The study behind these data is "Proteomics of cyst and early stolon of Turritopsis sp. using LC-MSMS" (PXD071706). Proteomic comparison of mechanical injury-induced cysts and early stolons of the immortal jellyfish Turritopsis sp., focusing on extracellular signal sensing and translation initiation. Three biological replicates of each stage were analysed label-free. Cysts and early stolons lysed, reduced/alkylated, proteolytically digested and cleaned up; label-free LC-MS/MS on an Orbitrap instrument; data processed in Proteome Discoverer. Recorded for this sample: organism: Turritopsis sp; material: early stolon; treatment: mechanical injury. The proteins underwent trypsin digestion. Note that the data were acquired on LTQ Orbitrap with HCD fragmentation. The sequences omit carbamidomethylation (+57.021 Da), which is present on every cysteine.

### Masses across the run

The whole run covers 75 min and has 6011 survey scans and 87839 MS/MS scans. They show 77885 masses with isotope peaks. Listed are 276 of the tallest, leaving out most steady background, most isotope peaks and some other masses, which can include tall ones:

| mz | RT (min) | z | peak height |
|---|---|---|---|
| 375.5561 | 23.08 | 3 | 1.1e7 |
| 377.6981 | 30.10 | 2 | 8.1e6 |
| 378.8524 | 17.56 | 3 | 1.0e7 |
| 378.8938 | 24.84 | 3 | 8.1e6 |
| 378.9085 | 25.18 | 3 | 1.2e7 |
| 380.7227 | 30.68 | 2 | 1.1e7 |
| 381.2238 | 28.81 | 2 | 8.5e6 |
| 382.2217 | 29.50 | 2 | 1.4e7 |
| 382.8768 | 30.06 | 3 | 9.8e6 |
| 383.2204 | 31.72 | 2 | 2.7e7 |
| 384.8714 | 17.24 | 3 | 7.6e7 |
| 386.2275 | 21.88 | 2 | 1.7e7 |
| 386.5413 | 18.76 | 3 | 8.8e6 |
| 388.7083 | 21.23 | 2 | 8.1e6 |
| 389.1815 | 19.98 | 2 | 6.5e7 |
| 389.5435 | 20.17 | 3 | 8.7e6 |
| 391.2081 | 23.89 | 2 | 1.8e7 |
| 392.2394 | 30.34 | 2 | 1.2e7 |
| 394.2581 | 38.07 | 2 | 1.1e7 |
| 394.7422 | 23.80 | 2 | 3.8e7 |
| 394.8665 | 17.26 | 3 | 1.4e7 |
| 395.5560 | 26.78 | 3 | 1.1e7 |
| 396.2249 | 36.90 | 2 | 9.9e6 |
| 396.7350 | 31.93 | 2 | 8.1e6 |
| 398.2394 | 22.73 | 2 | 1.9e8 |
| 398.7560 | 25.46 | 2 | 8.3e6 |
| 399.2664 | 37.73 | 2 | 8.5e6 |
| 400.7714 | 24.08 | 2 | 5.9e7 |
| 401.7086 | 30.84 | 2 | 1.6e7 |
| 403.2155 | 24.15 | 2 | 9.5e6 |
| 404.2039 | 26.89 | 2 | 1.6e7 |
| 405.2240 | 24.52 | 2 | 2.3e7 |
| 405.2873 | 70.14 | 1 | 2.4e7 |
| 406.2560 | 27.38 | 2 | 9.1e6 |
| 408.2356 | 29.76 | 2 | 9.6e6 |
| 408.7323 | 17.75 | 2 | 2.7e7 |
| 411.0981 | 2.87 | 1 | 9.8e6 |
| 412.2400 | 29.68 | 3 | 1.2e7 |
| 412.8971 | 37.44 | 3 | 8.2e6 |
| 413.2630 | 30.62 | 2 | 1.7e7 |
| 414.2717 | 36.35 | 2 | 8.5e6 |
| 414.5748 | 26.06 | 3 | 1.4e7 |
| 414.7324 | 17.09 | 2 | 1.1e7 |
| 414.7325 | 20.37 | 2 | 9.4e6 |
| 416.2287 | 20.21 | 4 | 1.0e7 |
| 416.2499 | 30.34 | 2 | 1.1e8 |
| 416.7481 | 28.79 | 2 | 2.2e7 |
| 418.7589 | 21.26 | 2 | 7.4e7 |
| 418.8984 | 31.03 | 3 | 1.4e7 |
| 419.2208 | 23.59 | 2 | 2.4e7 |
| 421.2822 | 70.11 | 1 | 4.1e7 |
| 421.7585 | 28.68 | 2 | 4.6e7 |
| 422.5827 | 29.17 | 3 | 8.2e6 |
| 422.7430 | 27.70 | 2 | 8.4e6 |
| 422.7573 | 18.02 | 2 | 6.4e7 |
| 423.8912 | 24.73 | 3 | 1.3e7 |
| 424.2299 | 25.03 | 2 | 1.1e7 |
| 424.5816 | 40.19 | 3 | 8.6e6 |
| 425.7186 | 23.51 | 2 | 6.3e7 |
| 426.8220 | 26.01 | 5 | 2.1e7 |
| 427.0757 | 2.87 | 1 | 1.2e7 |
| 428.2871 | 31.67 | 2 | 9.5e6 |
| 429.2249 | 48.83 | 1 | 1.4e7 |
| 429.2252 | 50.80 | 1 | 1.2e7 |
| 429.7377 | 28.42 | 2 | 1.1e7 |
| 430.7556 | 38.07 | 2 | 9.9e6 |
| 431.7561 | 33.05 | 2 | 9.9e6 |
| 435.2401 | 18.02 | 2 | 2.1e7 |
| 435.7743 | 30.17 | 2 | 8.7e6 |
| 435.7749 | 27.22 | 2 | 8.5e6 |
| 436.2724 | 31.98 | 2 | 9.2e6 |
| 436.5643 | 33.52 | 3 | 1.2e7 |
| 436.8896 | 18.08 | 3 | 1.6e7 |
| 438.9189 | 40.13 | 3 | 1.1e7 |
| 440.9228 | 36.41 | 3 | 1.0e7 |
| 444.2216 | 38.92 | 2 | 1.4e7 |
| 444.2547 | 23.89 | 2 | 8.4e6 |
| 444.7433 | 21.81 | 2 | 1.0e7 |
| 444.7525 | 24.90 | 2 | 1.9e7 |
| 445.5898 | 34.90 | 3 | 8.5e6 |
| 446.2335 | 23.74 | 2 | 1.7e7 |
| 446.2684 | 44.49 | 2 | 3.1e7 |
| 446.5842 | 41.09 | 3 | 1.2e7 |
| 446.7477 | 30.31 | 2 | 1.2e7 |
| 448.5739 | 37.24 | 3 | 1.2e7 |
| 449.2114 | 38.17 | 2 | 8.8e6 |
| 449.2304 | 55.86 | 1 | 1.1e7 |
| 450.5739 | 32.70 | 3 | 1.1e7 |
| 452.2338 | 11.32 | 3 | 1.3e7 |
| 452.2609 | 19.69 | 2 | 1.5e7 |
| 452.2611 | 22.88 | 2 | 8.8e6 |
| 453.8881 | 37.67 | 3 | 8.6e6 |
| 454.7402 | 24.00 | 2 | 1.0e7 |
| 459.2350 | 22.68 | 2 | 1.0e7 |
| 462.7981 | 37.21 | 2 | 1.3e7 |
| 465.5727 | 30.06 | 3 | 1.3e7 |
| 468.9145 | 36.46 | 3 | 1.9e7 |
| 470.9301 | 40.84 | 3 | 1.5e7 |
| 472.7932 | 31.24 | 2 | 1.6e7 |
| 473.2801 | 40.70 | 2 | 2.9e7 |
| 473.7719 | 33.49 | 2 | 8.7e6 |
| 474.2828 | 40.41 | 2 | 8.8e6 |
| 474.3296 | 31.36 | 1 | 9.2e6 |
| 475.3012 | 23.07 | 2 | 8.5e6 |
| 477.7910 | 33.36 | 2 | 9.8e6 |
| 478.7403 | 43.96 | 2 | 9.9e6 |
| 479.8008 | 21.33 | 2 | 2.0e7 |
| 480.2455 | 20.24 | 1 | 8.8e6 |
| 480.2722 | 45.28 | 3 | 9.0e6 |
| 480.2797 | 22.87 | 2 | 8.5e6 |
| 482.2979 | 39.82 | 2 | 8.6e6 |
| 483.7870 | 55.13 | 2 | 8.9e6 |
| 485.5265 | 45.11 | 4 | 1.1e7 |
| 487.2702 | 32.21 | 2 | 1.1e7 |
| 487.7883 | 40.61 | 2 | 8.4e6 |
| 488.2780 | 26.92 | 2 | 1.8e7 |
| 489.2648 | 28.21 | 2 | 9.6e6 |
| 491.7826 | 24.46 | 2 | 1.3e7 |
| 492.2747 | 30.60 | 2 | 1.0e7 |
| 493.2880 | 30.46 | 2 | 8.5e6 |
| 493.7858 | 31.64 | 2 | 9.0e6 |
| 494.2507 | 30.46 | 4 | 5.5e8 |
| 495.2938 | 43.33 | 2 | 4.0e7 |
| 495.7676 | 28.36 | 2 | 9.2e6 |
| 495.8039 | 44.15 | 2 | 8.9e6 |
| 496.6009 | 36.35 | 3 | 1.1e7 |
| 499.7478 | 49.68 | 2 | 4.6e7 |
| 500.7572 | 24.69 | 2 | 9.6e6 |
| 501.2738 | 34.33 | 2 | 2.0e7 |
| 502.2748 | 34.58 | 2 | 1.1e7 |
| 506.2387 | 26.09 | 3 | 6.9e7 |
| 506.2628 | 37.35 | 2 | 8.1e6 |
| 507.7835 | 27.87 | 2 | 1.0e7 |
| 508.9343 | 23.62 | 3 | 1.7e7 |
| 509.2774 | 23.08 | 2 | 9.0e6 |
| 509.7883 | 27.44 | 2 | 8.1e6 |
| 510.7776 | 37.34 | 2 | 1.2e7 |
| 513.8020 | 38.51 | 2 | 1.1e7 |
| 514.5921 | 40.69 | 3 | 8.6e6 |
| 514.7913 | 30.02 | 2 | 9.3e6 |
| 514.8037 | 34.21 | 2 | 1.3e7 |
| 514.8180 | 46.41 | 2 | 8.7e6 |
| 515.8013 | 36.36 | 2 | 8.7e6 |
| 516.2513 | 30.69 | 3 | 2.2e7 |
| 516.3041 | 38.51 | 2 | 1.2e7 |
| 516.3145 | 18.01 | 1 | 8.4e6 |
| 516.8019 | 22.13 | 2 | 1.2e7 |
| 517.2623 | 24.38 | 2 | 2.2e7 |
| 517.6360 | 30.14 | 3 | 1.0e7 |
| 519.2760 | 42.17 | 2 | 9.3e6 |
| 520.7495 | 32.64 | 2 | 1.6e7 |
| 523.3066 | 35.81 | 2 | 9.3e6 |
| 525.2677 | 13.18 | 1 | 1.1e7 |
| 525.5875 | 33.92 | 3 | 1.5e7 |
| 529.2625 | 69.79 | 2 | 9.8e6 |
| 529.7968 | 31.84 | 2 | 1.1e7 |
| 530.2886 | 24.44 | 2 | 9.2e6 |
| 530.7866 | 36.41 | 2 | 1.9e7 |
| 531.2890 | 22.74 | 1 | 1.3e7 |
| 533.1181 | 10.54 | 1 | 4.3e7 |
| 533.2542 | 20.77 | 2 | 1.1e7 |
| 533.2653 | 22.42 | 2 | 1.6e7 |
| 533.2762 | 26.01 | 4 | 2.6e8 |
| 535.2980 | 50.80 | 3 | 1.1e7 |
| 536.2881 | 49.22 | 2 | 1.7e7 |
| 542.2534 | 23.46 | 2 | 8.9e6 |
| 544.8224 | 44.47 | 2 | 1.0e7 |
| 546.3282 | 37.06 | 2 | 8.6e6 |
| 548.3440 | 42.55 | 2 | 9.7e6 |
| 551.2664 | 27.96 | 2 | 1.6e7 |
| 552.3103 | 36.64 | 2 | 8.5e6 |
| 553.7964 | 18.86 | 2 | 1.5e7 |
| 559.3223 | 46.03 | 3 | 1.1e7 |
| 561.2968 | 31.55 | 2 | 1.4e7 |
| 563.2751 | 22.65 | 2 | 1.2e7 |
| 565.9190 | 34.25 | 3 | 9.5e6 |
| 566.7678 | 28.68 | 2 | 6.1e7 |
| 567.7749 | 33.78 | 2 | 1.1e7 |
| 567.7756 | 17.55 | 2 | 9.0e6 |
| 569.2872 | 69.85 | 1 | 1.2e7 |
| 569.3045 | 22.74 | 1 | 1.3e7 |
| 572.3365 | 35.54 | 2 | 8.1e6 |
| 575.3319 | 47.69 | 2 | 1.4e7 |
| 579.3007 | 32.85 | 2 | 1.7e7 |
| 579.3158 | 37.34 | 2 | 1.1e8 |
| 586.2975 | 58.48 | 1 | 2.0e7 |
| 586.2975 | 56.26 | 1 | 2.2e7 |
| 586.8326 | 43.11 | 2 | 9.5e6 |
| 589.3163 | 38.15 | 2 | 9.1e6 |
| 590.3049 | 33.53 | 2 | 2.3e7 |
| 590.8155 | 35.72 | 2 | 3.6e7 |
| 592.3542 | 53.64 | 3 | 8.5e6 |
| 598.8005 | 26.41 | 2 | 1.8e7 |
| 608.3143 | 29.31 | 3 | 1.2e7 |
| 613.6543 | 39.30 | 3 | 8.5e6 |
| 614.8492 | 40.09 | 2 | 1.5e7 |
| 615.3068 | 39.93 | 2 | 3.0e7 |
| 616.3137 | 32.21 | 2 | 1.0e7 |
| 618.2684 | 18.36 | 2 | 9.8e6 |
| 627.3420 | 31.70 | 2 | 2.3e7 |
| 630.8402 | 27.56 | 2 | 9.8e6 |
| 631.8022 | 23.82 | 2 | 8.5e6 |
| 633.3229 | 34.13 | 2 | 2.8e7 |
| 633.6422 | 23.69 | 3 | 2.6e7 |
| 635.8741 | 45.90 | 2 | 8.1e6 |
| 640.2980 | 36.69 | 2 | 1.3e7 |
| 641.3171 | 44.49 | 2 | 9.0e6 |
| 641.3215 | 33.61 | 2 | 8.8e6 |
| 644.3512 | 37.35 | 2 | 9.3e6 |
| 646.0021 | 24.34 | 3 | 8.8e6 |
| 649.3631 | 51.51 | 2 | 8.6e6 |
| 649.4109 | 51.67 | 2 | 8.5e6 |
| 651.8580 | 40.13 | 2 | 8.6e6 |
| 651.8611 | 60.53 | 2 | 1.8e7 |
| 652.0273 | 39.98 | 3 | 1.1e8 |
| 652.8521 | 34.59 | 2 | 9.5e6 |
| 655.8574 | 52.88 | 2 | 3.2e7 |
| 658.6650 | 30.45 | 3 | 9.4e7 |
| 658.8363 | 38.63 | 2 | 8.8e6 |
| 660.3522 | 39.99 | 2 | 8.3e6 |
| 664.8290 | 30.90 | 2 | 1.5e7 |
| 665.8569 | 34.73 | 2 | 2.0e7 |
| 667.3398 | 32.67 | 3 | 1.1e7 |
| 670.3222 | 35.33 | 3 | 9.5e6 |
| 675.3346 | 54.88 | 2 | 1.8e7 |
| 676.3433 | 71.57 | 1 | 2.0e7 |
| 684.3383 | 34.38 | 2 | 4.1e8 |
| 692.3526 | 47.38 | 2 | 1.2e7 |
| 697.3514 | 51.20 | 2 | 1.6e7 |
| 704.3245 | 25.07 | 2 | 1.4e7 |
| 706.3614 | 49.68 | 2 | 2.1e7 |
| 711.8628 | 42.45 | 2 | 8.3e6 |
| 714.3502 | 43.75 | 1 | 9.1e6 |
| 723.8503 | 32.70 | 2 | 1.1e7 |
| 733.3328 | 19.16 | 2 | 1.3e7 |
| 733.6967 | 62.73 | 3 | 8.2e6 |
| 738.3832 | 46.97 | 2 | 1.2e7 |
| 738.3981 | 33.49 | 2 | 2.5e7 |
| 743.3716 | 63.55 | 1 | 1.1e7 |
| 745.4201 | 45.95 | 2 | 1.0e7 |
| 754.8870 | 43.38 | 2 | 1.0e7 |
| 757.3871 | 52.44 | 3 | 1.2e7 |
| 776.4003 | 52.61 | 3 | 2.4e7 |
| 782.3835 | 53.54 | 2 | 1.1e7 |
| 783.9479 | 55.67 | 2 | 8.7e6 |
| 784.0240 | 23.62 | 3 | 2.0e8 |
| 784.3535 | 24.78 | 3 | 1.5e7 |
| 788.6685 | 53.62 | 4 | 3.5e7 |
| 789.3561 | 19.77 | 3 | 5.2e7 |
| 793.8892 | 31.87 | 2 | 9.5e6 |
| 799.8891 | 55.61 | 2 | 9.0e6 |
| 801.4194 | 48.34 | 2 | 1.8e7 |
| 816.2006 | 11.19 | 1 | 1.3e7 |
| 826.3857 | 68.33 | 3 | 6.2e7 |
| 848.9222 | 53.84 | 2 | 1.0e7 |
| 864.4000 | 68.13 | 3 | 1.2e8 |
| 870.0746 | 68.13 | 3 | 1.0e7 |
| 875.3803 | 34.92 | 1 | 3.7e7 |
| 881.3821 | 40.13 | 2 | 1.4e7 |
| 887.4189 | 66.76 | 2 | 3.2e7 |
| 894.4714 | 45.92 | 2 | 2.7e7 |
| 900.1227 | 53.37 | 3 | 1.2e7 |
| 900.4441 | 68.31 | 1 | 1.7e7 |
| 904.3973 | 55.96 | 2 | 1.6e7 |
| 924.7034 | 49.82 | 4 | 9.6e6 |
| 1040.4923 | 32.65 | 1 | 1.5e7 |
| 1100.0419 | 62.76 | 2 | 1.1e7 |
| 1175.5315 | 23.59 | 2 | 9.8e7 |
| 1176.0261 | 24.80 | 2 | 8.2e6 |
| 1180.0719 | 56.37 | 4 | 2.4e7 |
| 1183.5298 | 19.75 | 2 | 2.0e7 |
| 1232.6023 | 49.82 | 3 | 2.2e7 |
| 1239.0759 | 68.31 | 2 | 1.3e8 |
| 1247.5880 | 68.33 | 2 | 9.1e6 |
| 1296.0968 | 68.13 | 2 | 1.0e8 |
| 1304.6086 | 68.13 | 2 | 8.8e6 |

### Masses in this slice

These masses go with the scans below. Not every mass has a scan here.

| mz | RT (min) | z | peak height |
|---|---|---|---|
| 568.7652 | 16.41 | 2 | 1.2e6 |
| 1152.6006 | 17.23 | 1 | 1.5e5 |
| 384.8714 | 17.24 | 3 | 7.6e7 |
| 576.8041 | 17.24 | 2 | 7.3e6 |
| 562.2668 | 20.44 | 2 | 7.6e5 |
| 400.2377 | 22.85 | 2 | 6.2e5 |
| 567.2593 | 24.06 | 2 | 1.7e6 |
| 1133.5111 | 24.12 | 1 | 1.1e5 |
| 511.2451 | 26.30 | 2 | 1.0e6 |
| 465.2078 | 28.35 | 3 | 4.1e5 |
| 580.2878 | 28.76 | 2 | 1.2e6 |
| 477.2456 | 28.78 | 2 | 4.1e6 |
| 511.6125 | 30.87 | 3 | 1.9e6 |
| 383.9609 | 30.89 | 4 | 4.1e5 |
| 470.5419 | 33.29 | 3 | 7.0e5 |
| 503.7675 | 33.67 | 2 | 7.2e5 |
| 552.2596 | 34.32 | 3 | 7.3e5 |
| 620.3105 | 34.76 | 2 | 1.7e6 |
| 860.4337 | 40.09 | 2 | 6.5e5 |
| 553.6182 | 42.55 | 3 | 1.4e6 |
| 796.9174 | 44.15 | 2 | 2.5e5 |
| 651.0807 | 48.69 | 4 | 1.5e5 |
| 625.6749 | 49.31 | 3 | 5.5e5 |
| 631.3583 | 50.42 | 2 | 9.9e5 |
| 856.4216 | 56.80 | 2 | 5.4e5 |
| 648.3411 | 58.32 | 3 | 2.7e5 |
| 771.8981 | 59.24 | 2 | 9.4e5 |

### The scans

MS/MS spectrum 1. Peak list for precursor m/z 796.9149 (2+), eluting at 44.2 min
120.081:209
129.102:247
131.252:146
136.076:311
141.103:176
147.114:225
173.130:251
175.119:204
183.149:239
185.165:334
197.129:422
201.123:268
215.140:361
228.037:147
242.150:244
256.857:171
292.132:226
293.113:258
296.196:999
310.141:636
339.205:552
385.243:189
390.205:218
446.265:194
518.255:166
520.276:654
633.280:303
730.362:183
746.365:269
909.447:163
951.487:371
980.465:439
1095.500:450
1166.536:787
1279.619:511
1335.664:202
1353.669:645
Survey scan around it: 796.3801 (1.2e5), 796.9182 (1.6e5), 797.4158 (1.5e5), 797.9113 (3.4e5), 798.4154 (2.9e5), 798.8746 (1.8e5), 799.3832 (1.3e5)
Candidate: LTVIADAYLDQNEK - 99%
Peak annotations: 129.102 (y1-H2O+), 136.076 (immonium Y), 147.114 (y1+), 173.130 (internal-TV-CO), 197.129 (b2-H2O+), 201.123 (internal-TV), 215.140 (b2+), 296.196 (b3-H2O+), 385.243 (internal-TVIA), 390.205 (y3+), 518.255 (y4+), 633.280 (y5+), 746.365 (y6+), 909.447 (y7+), 980.465 (y8+), 1095.500 (y9+), 1166.536 (y10+), 1279.619 (y11+)

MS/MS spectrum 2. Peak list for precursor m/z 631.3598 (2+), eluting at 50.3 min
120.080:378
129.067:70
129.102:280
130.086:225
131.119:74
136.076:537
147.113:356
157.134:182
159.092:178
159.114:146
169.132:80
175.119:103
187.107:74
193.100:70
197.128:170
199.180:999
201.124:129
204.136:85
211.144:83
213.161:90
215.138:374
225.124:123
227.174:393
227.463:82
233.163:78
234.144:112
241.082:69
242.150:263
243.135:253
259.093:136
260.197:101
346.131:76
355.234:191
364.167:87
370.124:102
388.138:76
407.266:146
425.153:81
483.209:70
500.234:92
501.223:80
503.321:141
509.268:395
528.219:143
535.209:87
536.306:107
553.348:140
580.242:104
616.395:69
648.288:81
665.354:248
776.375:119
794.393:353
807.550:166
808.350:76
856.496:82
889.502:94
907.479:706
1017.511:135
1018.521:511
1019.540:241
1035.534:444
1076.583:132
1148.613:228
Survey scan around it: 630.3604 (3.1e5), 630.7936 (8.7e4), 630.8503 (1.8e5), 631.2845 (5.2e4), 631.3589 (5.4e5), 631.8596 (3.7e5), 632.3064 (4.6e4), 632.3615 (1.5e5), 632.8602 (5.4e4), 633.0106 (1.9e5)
Candidate: ILQLEEEFIK - 99%
Peak annotations: 120.080 (immonium F), 129.102 (y1-H2O+), 130.086 (y1-NH3+), 147.113 (y1+), 199.180 (a2+), 215.138 (internal-LE-CO), 225.124 (internal-LE-H2O), 227.174 (b2+), 241.082 (internal-EE-H2O), 242.150 (internal-LQ), 243.135 (internal-LE), 259.093 (internal-EE), 260.197 (y2+), 355.234 (b3+), 370.124 (internal-EEE-H2O), 388.138 (internal-EEE), 407.266 (y3+), 500.234 (internal-QLEE), 501.223 (internal-LEEE), 509.268 (y8-H2O++), 536.306 (y4+), 665.354 (y5+), 776.375 (y6-H2O+), 794.393 (y6+), 907.479 (y7+), 1018.521 (y8-NH3+), 1035.534 (y8+), 1148.613 (y9+)

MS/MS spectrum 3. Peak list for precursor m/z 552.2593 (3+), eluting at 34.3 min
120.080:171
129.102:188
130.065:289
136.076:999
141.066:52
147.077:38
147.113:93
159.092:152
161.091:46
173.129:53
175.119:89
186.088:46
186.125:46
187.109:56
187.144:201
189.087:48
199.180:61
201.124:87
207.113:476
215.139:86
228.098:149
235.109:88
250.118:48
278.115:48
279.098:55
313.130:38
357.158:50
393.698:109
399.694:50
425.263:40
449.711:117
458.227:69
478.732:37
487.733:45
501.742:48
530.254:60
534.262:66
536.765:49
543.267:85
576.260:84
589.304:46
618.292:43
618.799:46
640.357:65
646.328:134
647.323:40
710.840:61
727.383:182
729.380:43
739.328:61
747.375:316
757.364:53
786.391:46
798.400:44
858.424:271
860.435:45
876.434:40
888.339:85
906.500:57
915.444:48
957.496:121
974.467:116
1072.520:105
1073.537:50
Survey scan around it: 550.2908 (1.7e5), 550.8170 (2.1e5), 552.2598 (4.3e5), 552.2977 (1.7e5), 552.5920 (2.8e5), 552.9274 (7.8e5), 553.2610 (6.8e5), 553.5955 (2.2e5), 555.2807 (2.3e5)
Candidate: AYGGAYDVMSSQHLR - 99%
Peak annotations: 136.076 (immonium Y), 175.119 (y1+), 186.088 (internal-GGA), 207.113 (a2+), 235.109 (b2+), 278.115 (internal-YGG), 425.263 (y3+), 536.765 (y9++), 618.292 (y10++), 618.799 (y10++ iso1), 640.357 (y5+), 710.840 (y13++), 727.383 (y6+), 858.424 (y7+), 957.496 (y8+), 1072.520 (y9+)

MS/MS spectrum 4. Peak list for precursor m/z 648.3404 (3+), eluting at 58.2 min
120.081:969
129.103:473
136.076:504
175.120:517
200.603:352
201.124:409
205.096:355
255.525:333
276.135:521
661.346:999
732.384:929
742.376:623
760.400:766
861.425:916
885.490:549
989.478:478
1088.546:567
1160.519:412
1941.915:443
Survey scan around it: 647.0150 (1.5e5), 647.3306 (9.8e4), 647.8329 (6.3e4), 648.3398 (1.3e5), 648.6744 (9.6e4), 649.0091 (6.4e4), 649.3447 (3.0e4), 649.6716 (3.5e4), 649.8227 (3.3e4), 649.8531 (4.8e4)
Candidate: ISGADINAIVQEAGMQAVR - 90%
Peak annotations: 175.120 (y1+), 201.124 (b2+), 661.346 (y6+), 732.384 (y7+), 742.376 (b8+), 861.425 (y8+), 989.478 (y9+), 1088.546 (y10+)

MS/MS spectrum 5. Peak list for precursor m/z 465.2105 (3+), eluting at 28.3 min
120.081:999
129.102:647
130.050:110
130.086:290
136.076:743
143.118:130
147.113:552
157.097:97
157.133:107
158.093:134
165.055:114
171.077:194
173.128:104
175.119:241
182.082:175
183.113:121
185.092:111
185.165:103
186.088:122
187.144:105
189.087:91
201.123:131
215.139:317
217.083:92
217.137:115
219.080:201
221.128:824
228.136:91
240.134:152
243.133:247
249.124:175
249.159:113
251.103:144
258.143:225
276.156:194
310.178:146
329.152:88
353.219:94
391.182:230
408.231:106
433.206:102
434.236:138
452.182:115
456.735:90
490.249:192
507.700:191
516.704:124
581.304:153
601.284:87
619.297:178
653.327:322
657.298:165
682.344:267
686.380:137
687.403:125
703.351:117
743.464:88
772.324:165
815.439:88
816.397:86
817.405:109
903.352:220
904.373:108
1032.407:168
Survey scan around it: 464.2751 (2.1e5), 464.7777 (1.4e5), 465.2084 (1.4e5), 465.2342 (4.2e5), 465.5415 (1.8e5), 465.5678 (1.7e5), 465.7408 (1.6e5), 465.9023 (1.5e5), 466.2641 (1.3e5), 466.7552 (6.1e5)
Candidate: TFIEMDSHEER - 99%
Peak annotations: 120.081 (immonium F), 158.093 (y1-NH3+), 175.119 (y1+), 221.128 (a2+), 249.124 (b2+), 329.152 (y5++), 433.206 (y3+), 452.182 (y7++), 507.700 (y8-H2O++), 516.704 (y8++), 657.298 (y5+), 772.324 (y6+), 1032.407 (y8+)

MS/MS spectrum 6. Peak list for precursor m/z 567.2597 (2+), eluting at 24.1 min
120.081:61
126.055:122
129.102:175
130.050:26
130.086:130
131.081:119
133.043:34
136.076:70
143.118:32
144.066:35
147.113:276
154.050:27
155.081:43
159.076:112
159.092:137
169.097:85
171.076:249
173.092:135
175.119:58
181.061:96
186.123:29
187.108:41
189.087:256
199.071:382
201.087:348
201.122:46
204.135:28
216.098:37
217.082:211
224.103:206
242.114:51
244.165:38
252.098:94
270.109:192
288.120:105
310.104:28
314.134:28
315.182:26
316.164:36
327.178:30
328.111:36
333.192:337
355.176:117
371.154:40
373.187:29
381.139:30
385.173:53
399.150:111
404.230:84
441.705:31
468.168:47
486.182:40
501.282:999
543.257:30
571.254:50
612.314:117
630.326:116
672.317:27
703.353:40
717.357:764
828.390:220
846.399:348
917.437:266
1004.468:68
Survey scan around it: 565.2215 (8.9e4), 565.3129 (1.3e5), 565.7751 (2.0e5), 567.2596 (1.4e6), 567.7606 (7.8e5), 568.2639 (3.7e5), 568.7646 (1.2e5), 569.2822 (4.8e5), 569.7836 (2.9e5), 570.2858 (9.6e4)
Candidate: ESAESEPAWK - 99%
Peak annotations: 129.102 (y1-H2O+), 130.086 (y1-NH3+), 131.081 (internal-SA-CO), 147.113 (y1+), 159.076 (internal-SA), 159.092 (immonium W), 169.097 (internal-PA), 173.092 (internal-AE-CO), 189.087 (a2+), 199.071 (b2-H2O+), 201.087 (internal-AE), 217.082 (b2+), 270.109 (b3-H2O+), 288.120 (b3+), 314.134 (internal-SEP), 315.182 (y2-H2O+), 316.164 (y2-NH3+), 333.192 (y2+), 355.176 (internal-PAW), 385.173 (internal-SEPA), 399.150 (b4-H2O+), 404.230 (y3+), 486.182 (b5-H2O+), 501.282 (y4+), 612.314 (y5-H2O+), 630.326 (y5+), 717.357 (y6+), 828.390 (y7-H2O+), 846.399 (y7+), 917.437 (y8+), 1004.468 (y9+)

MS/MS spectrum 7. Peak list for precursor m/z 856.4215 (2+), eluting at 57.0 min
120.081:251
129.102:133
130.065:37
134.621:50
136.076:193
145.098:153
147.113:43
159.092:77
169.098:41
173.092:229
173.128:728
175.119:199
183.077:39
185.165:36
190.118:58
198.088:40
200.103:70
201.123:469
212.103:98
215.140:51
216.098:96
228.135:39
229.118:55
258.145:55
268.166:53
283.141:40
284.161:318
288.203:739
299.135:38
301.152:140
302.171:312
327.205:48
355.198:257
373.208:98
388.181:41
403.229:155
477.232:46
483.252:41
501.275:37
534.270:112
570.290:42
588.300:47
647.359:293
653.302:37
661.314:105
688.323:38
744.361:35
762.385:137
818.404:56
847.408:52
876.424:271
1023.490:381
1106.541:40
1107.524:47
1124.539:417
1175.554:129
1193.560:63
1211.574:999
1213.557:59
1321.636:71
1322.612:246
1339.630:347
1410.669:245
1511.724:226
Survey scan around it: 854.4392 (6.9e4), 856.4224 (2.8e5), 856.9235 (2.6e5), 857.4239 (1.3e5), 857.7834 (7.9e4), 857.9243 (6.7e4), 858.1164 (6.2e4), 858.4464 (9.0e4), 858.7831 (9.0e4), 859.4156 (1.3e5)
Candidate: SITAQSTFNDLMDLR - 99%
Peak annotations: 120.081 (immonium F), 145.098 (internal-TA-CO), 173.092 (internal-TA), 173.128 (a2+), 175.119 (y1+), 198.088 (internal-QS-H2O), 200.103 (internal-AQ), 201.123 (b2+), 215.140 (internal-IT), 216.098 (internal-QS), 229.118 (internal-DL), 283.141 (internal-TAQ-H2O), 284.161 (b3-H2O+), 288.203 (y2+), 301.152 (internal-TAQ), 302.171 (b3+), 355.198 (b4-H2O+), 373.208 (b4+), 388.181 (internal-TAQS), 403.229 (y3+), 483.252 (b5-H2O+), 534.270 (y4+), 570.290 (b6-H2O+), 588.300 (b6+), 647.359 (y5+), 661.314 (y11-H2O++), 762.385 (y6+), 818.404 (b8-H2O+), 847.408 (p-H2O++), 876.424 (y7+), 1023.490 (y8+), 1106.541 (y9-H2O+), 1107.524 (y9-NH3+), 1124.539 (y9+), 1193.560 (y10-H2O+), 1211.574 (y10+), 1322.612 (y11-NH3+), 1339.630 (y11+), 1410.669 (y12+), 1511.724 (y13+)

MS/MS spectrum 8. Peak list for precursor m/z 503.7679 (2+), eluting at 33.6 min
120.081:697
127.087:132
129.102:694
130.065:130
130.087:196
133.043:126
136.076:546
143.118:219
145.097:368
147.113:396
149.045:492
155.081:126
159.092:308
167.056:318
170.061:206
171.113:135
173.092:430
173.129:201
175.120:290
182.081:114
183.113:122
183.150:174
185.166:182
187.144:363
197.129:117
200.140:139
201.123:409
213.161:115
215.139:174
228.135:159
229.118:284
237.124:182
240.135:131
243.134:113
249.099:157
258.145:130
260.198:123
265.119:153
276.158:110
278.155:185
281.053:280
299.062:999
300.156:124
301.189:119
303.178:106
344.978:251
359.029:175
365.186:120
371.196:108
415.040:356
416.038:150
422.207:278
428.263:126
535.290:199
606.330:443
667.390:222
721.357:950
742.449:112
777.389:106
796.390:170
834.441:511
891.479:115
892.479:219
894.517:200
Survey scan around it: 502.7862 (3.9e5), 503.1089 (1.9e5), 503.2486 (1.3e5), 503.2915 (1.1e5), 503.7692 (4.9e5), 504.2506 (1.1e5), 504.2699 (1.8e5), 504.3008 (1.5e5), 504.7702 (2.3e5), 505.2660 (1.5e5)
Candidate: ATIDALGSMK - 99%
Peak annotations: 129.102 (y1-H2O+), 130.087 (y1-NH3+), 145.097 (a2+), 147.113 (y1+), 155.081 (b2-H2O+), 173.092 (b2+), 240.135 (internal-LGS-H2O), 258.145 (internal-LGS), 278.155 (y2+), 300.156 (internal-IDA), 365.186 (y3+), 422.207 (y4+), 535.290 (y5+), 606.330 (y6+), 721.357 (y7+), 834.441 (y8+)

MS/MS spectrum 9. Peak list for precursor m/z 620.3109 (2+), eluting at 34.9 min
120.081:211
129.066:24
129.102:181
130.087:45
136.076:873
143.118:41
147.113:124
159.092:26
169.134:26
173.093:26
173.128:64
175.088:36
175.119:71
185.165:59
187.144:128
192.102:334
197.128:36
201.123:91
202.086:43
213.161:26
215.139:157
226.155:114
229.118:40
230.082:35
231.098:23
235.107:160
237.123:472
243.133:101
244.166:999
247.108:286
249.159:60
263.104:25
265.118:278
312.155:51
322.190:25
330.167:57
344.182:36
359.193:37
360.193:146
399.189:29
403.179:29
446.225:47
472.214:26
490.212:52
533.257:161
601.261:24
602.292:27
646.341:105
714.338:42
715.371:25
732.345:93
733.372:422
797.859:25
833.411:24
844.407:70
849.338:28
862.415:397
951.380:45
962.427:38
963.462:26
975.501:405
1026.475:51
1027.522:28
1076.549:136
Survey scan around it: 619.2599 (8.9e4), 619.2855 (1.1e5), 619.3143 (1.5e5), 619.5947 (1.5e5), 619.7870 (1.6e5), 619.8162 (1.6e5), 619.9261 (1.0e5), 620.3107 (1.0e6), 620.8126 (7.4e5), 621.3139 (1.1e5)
Candidate: YTLESLSSDPK - 99%
Peak annotations: 129.102 (y1-H2O+), 130.087 (y1-NH3+), 136.076 (immonium Y), 147.113 (y1+), 173.128 (internal-SL-CO), 187.144 (internal-TL-CO), 197.128 (internal-TL-H2O), 201.123 (internal-SL), 215.139 (internal-TL), 226.155 (y2-H2O+), 237.123 (a2+), 243.133 (internal-LE), 244.166 (y2+), 247.108 (b2-H2O+), 265.118 (b2+), 312.155 (internal-LES-H2O), 330.167 (internal-LES), 344.182 (internal-TLE), 359.193 (y3+), 360.193 (b3-H2O+), 403.179 (internal-LSSD), 446.225 (y4+), 533.257 (y5+), 646.341 (y6+), 733.372 (y7+), 844.407 (y8-H2O+), 862.415 (y8+), 975.501 (y9+), 1076.549 (y10+)

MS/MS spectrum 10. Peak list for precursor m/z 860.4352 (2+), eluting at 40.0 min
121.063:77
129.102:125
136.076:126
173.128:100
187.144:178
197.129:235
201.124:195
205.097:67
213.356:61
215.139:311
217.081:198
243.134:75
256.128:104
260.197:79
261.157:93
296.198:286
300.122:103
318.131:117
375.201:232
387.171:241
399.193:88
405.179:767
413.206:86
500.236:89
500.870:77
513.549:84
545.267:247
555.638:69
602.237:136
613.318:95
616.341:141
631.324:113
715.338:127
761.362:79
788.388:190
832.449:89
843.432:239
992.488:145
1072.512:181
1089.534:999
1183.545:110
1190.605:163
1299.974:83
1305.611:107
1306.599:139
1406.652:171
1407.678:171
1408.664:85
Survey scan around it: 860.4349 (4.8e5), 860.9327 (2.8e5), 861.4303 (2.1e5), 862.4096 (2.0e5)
Candidate: LTVTDTPGFGDQINNK - 99%
Peak annotations: 129.102 (y1-H2O+), 173.128 (internal-TV-CO), 187.144 (a2+), 197.129 (b2-H2O+), 201.124 (internal-TV), 205.097 (internal-GF), 215.139 (b2+), 217.081 (internal-TD), 256.128 (internal-TPG), 261.157 (y2+), 296.198 (b3-H2O+), 318.131 (internal-TDT), 375.201 (y3+), 545.267 (y10++), 613.318 (b6-H2O+), 616.341 (y5+), 631.324 (b6+), 788.388 (y7+), 992.488 (y9+), 1072.512 (y10-NH3+), 1089.534 (y10+), 1305.611 (y12+), 1406.652 (y13+)

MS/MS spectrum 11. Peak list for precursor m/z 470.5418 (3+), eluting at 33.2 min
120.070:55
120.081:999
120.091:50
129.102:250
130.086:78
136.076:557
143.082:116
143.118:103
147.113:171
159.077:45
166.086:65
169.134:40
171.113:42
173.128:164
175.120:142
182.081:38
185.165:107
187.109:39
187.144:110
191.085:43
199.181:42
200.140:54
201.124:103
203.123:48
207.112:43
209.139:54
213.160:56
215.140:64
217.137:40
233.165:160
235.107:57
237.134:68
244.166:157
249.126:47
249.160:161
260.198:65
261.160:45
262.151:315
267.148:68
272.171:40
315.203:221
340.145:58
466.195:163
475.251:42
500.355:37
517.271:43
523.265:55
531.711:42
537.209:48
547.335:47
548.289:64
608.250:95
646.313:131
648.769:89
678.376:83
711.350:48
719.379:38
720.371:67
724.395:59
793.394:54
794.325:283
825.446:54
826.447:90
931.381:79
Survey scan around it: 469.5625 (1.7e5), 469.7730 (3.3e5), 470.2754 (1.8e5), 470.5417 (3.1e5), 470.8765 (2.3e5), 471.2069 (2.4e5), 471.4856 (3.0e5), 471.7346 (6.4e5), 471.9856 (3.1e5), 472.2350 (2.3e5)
Candidate: IYAMHWACDSR - 99%
Peak annotations: 136.076 (immonium Y), 175.120 (y1+), 249.160 (a2+), 262.151 (y2+), 340.145 (internal-AMH), 466.195 (y7++), 531.711 (y8++), 537.209 (y4+), 608.250 (y5+), 648.769 (y10++), 794.325 (y6+), 931.381 (y7+)

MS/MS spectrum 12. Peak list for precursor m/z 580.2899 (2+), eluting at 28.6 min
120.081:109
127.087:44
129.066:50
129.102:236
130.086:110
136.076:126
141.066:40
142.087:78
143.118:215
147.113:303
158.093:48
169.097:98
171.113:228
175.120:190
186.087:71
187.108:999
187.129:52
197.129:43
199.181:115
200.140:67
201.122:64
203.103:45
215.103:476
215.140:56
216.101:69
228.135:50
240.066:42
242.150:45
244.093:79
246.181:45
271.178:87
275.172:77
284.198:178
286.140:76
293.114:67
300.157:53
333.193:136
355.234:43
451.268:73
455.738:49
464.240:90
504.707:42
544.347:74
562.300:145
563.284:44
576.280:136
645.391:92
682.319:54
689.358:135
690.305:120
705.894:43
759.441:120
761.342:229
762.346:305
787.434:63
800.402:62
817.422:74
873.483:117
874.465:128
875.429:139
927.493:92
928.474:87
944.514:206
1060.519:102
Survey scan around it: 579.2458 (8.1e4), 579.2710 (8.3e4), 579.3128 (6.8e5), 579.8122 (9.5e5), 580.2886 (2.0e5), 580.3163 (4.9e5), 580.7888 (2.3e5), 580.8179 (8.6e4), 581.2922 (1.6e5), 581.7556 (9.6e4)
Candidate: VDQQINEWK - 99%
Peak annotations: 129.102 (y1-H2O+), 130.086 (y1-NH3+), 147.113 (y1+), 187.108 (a2+), 215.103 (b2+), 333.193 (y2+), 464.240 (y7-H2O++), 576.280 (y4+), 689.358 (y5+), 800.402 (y6-NH3+), 817.422 (y6+)

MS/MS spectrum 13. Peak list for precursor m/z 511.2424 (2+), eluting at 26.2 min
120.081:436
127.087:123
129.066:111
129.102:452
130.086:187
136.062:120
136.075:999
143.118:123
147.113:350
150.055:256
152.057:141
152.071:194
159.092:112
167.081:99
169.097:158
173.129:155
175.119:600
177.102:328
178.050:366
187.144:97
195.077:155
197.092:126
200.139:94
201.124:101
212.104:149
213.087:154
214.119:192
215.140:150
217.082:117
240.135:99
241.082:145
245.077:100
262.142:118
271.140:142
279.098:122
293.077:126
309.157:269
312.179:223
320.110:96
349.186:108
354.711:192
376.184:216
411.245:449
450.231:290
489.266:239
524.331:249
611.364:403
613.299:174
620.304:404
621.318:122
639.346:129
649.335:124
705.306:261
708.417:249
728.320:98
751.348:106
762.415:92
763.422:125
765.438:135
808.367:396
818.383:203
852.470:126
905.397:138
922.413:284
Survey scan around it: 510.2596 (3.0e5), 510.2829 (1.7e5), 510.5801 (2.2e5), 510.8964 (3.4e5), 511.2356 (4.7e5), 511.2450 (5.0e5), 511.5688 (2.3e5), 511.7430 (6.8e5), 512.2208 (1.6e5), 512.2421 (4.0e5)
Candidate: VNGMMLNDK - 99%
Peak annotations: 129.102 (y1-H2O+), 130.086 (y1-NH3+), 147.113 (y1+), 197.092 (b2-NH3+), 214.119 (b2+), 262.142 (y2+), 271.140 (b3+), 320.110 (internal-GMM), 376.184 (y3+), 489.266 (y4+), 620.304 (y5+), 751.348 (y6+), 808.367 (y7+), 905.397 (y8-NH3+), 922.413 (y8+)

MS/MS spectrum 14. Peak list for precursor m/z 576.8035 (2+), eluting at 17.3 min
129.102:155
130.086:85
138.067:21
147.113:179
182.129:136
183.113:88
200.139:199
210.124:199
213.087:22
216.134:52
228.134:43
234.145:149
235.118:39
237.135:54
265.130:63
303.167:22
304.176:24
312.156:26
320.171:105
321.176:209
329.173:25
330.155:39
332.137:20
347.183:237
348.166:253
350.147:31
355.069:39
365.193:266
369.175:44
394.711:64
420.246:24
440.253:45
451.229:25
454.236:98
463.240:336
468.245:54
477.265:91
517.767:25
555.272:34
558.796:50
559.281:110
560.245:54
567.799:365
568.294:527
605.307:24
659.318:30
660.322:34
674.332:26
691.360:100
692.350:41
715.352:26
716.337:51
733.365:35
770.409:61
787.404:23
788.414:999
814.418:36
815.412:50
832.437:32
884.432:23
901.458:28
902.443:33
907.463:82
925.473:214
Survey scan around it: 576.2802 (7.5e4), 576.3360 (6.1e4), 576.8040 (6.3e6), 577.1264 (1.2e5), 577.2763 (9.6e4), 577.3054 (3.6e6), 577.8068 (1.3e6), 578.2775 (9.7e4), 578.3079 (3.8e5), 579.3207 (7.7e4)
Candidate: QVHPDVGVSSK - 99%
Peak annotations: 129.102 (y1-H2O+), 130.086 (y1-NH3+), 147.113 (y1+), 200.139 (a2+), 210.124 (b2-H2O+), 213.087 (internal-PD), 216.134 (y2-H2O+), 228.134 (b2+), 234.145 (y2+), 235.118 (internal-HP), 237.135 (internal-VH), 303.167 (y3-H2O+), 312.156 (internal-PDV), 321.176 (y3+), 347.183 (b3-H2O+), 348.166 (b3-NH3+), 350.147 (internal-HPD), 365.193 (b3+), 369.175 (internal-PDVG), 394.711 (y8++), 420.246 (y4+), 451.229 (b9-H2O++), 454.236 (y9-H2O++), 463.240 (y9++), 468.245 (internal-PDVGV), 477.265 (y5+), 560.245 (b5-NH3+), 567.799 (p-H2O++), 568.294 (p-NH3++), 659.318 (b6-NH3+), 674.332 (y7-NH3+), 691.360 (y7+), 715.352 (b7-H2O+), 716.337 (b7-NH3+), 733.365 (b7+), 770.409 (y8-H2O+), 788.414 (y8+), 814.418 (b8-H2O+), 815.412 (b8-NH3+), 832.437 (b8+), 901.458 (b9-H2O+), 902.443 (b9-NH3+), 907.463 (y9-H2O+), 925.473 (y9+)

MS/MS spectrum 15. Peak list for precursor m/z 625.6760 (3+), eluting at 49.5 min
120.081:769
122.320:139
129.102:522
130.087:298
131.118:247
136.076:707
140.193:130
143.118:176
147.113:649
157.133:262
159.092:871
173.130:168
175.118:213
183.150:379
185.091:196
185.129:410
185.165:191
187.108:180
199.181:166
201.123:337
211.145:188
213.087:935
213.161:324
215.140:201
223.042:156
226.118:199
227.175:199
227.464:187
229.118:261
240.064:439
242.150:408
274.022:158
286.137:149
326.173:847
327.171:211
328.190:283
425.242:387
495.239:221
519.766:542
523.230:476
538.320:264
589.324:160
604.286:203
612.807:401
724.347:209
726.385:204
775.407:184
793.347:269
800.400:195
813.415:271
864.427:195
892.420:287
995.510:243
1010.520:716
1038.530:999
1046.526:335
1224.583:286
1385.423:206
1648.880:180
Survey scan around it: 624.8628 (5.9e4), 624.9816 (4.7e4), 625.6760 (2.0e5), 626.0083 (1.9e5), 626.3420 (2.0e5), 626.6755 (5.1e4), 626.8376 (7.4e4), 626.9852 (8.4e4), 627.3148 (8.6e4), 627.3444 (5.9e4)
Candidate: IPDIVIWPQSHDEVVK - 98%
Peak annotations: 129.102 (y1-H2O+), 130.087 (y1-NH3+), 147.113 (y1+), 159.092 (immonium W), 173.130 (y3++), 183.150 (a2+), 211.145 (b2+), 326.173 (b3+), 328.190 (internal-DIV), 425.242 (internal-PDIV), 519.766 (y9++), 538.320 (b5+), 589.324 (y5+), 604.286 (y10-NH3++), 612.807 (y10++), 726.385 (y6+), 813.415 (y7+), 1038.530 (y9+)

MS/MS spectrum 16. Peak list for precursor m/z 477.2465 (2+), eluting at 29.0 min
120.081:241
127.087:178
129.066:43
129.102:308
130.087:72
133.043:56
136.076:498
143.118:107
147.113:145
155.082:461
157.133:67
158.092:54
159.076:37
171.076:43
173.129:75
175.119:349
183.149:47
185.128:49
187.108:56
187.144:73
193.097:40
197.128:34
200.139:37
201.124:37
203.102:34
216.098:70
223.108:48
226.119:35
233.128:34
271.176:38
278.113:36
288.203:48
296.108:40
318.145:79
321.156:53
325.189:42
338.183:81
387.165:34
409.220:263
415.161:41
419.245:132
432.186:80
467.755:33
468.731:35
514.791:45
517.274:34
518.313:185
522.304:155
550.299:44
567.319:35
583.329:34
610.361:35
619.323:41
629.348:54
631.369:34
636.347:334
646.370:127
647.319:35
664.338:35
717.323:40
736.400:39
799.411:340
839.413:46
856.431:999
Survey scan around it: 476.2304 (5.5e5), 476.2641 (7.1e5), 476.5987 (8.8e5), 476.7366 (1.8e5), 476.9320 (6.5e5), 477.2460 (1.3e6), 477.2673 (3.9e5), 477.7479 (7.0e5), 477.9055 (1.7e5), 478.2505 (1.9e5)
Candidate: PGYNIAYR - 99%
Peak annotations: 127.087 (a2+), 136.076 (immonium Y), 155.082 (b2+), 157.133 (internal-IA-CO), 158.092 (y1-NH3+), 175.119 (y1+), 185.128 (internal-IA), 278.113 (internal-YN), 318.145 (b3+), 321.156 (y2-NH3+), 338.183 (y2+), 409.220 (y3+), 415.161 (b4-NH3+), 432.186 (b4+), 468.731 (p-NH3++), 522.304 (y4+), 619.323 (y5-NH3+), 636.347 (y5+), 799.411 (y6+), 839.413 (y7-NH3+), 856.431 (y7+)

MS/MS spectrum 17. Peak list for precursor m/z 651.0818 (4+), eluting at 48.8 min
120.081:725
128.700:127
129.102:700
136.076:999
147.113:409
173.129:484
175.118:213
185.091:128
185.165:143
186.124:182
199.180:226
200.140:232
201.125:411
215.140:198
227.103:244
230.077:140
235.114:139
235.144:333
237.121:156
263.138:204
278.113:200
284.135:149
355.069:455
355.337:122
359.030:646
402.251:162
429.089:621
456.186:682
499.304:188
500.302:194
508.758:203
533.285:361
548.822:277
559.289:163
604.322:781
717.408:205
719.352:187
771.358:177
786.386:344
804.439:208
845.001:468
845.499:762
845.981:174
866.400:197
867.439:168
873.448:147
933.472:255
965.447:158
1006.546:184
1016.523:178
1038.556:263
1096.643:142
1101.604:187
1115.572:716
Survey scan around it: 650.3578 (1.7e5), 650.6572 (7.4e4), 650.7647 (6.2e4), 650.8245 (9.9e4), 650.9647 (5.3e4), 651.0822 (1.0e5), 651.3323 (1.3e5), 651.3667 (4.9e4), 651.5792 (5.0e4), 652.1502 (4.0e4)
Candidate: IGLCHGHQIVPWGDPESLAMVQR isolated at M+1 - 90%
Peak annotations: 175.118 (y1+), 402.251 (y3+), 456.186 (internal-PWGD), 508.758 (b9++), 533.285 (y4+), 604.322 (y5+), 717.408 (y6+), 719.352 (b13-H2O++), 804.439 (y7+), 933.472 (y8+), 1016.523 (b9+), 1115.572 (b10+)

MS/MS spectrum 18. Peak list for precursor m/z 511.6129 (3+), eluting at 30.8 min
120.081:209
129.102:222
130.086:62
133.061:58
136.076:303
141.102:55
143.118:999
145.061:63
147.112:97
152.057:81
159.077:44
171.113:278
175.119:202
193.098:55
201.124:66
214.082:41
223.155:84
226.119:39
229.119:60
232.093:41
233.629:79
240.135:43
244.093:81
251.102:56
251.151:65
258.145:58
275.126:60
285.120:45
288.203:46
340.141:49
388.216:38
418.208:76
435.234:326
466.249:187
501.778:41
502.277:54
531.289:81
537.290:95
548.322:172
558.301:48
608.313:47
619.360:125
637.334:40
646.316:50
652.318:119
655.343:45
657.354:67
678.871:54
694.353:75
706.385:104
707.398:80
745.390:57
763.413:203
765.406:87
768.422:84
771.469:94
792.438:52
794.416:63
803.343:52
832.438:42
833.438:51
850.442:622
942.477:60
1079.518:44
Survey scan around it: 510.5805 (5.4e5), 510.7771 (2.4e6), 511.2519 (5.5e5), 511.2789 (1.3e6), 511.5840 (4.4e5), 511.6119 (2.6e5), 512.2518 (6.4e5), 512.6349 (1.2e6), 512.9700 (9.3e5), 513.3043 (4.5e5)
Candidate: KYYVTIIDAPGHR - 99%
Peak annotations: 136.076 (immonium Y), 175.119 (y1+), 233.629 (y4++), 466.249 (y4+), 531.289 (y10-NH3++), 537.290 (y5+), 637.334 (b5-H2O+), 652.318 (y6+), 655.343 (b5+), 694.353 (y12-NH3++), 765.406 (y7+), 768.422 (b6+)

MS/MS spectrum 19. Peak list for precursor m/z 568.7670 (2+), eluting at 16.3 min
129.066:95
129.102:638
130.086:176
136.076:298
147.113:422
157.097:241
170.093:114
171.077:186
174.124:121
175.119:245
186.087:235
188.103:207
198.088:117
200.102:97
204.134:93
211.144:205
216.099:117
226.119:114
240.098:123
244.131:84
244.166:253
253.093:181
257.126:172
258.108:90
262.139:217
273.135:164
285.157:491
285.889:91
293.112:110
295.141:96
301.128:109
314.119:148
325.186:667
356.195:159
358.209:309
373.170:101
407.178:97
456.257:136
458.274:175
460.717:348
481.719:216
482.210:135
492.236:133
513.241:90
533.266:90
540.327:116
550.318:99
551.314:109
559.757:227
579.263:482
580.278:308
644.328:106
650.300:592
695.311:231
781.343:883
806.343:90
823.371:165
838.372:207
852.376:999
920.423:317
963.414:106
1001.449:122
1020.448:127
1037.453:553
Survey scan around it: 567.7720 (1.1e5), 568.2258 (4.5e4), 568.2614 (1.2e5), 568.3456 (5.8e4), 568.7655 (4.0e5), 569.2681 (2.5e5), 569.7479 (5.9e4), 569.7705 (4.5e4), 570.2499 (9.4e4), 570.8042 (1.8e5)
Candidate: VGQAMASTEDK - 99%
Peak annotations: 129.102 (a2+), 130.086 (y1-NH3+), 147.113 (y1+), 157.097 (b2+), 186.087 (internal-GQ), 200.102 (internal-QA), 244.131 (y2-H2O+), 257.126 (internal-GQA), 262.139 (y2+), 285.157 (b3+), 356.195 (b4+), 373.170 (y3-H2O+), 481.719 (y9-H2O++), 482.210 (y9-NH3++), 492.236 (y4+), 559.757 (p-H2O++), 579.263 (y5+), 650.300 (y6+), 781.343 (y7+), 852.376 (y8+), 963.414 (y9-NH3+), 1020.448 (y10-NH3+), 1037.453 (y10+)

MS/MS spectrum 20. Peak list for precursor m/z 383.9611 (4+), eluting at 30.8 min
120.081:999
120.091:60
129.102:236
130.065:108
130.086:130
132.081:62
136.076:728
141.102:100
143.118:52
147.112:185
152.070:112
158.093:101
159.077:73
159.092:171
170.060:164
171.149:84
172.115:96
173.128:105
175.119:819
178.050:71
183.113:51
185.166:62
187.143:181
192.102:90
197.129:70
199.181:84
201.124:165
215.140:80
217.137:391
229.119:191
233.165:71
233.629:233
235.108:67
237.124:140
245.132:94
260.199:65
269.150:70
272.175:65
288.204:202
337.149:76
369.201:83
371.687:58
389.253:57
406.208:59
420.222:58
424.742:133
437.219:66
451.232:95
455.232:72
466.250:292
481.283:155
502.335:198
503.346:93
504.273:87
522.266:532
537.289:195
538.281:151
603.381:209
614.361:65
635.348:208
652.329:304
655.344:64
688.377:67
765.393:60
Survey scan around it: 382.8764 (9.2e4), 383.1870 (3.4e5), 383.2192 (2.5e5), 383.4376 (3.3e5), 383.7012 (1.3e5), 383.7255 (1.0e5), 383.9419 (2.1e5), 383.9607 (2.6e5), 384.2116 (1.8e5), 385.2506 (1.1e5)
The same neutral mass as scan 18, at another charge and at about the same time. The peaks in common include that scan's b5+, y1+, y4+, y4++, y5+, y6+ and y7+.
Candidate: KYYVTIIDAPGHR - 99%
Peak annotations: 136.076 (immonium Y), 158.093 (y1-NH3+), 175.119 (y1+), 233.629 (y4++), 269.150 (y5++), 369.201 (y3+), 437.219 (b3-H2O+), 455.232 (b3+), 466.250 (y4+), 537.289 (y5+), 652.329 (y6+), 655.344 (b5+), 765.393 (y7+)

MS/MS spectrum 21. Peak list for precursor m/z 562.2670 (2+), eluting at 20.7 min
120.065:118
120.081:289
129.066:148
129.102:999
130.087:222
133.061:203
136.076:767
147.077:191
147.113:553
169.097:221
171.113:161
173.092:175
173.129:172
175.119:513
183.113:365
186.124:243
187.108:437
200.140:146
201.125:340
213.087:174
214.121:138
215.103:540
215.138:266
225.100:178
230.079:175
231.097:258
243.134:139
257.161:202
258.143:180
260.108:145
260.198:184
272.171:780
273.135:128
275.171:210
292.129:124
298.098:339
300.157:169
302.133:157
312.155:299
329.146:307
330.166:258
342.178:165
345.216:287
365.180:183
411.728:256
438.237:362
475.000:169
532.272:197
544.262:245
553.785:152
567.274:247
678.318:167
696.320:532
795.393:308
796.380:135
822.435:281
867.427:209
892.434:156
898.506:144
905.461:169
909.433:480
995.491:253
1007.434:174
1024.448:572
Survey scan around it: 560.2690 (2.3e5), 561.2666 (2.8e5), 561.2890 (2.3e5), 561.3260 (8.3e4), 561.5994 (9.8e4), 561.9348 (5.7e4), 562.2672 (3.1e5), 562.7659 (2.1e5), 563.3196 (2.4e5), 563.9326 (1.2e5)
Candidate: VDNVEEYQK - 99%
Peak annotations: 129.102 (y1-H2O+), 130.087 (y1-NH3+), 136.076 (immonium Y), 147.113 (y1+), 187.108 (a2+), 215.103 (b2+), 257.161 (y2-H2O+), 258.143 (y2-NH3+), 275.171 (y2+), 329.146 (b3+), 438.237 (y3+), 567.274 (y4+), 678.318 (y5-H2O+), 696.320 (y5+), 795.393 (y6+), 909.433 (y7+), 1007.434 (y8-NH3+), 1024.448 (y8+)

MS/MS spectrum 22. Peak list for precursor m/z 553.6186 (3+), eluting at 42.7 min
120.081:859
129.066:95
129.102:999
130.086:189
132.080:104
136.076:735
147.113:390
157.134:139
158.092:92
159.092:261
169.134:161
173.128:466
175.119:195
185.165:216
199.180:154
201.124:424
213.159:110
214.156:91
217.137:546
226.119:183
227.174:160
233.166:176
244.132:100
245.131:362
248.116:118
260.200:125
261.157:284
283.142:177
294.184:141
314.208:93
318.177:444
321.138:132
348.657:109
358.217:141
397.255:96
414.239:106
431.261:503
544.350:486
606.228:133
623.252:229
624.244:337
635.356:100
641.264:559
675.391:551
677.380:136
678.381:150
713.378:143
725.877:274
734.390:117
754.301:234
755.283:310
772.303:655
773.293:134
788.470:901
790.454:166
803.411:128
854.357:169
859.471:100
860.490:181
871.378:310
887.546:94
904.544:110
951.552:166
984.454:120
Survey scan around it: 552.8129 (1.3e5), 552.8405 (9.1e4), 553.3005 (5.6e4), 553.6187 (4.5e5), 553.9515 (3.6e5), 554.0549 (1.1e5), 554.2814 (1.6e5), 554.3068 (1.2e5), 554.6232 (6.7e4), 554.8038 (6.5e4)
Candidate: QHSSSNMVIMLIGNK - 99%
Peak annotations: 129.102 (y1-H2O+), 130.086 (y1-NH3+), 147.113 (y1+), 185.165 (internal-VI-CO), 199.180 (internal-LI-CO), 213.159 (internal-VI), 217.137 (internal-IM-CO), 227.174 (internal-LI), 244.132 (y2-NH3+), 245.131 (internal-IM), 248.116 (b2-H2O+), 261.157 (y2+), 318.177 (y3+), 321.138 (b6++), 358.217 (internal-IML), 414.239 (y4-NH3+), 431.261 (y4+), 544.350 (y5+), 623.252 (b6-H2O+), 624.244 (b6-NH3+), 641.264 (b6+), 675.391 (y6+), 754.301 (b7-H2O+), 755.283 (b7-NH3+), 772.303 (b7+), 788.470 (y7+), 854.357 (b8-NH3+), 871.378 (b8+), 887.546 (y8+), 984.454 (b9+)

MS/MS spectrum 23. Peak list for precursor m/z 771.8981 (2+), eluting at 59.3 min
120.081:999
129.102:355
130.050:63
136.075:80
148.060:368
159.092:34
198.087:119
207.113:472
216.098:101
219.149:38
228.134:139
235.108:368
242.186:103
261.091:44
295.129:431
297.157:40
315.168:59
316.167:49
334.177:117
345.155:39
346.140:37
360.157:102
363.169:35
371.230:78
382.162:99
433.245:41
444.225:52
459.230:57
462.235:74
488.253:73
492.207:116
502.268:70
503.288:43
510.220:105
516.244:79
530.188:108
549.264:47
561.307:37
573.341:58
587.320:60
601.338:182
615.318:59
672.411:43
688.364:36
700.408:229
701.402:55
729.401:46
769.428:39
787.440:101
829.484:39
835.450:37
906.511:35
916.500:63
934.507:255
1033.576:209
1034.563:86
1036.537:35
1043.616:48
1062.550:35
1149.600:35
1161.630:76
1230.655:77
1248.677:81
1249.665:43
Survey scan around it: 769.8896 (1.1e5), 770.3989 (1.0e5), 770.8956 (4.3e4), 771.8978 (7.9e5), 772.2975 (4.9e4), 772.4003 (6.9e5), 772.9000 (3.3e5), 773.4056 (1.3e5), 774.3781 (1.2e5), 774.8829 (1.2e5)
Candidate: LKEVVVSFMQSFE - 99%
Peak annotations: 120.081 (immonium F), 130.050 (y1-H2O+), 148.060 (y1+), 242.186 (b2+), 295.129 (y2+), 316.167 (internal-VSF-H2O), 334.177 (internal-VSF), 345.155 (internal-QSF-H2O), 363.169 (internal-QSF), 371.230 (b3+), 382.162 (y3+), 433.245 (internal-VVSF), 492.207 (y4-H2O+), 510.220 (y4+), 1033.576 (b9+), 1161.630 (b10+), 1230.655 (b11-H2O+), 1248.677 (b11+)

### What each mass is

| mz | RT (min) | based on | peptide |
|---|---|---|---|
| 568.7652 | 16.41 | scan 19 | VGQAMASTEDK |
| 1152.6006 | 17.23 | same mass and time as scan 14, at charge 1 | QVHPDVGVSSK |
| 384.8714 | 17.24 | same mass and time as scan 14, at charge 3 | QVHPDVGVSSK |
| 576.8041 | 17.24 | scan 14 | QVHPDVGVSSK |
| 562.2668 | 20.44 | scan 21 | VDNVEEYQK |
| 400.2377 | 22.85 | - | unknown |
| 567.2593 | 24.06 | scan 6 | ESAESEPAWK |
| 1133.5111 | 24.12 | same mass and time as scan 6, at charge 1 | ESAESEPAWK |
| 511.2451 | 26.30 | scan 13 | VNGMMLNDK |
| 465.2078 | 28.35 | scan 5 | TFIEMDSHEER |
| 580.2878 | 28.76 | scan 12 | VDQQINEWK |
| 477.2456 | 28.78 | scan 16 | PGYNIAYR |
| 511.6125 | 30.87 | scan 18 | KYYVTIIDAPGHR |
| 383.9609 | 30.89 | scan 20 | KYYVTIIDAPGHR |
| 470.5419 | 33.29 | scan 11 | IYAMHWACDSR |
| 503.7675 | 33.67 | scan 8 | ATIDALGSMK |
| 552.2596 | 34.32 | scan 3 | AYGGAYDVMSSQHLR |
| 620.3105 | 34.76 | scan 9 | YTLESLSSDPK |
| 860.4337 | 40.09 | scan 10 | LTVTDTPGFGDQINNK |
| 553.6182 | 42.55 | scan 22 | QHSSSNMVIMLIGNK |
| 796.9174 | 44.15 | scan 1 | LTVIADAYLDQNEK |
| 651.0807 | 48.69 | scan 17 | IGLCHGHQIVPWGDPESLAMVQR isolated at M+1 |
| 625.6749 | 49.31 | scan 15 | IPDIVIWPQSHDEVVK |
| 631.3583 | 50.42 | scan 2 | ILQLEEEFIK |
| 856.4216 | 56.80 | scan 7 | SITAQSTFNDLMDLR |
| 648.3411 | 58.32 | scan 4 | ISGADINAIVQEAGMQAVR |
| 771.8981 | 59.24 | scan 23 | LKEVVVSFMQSFE |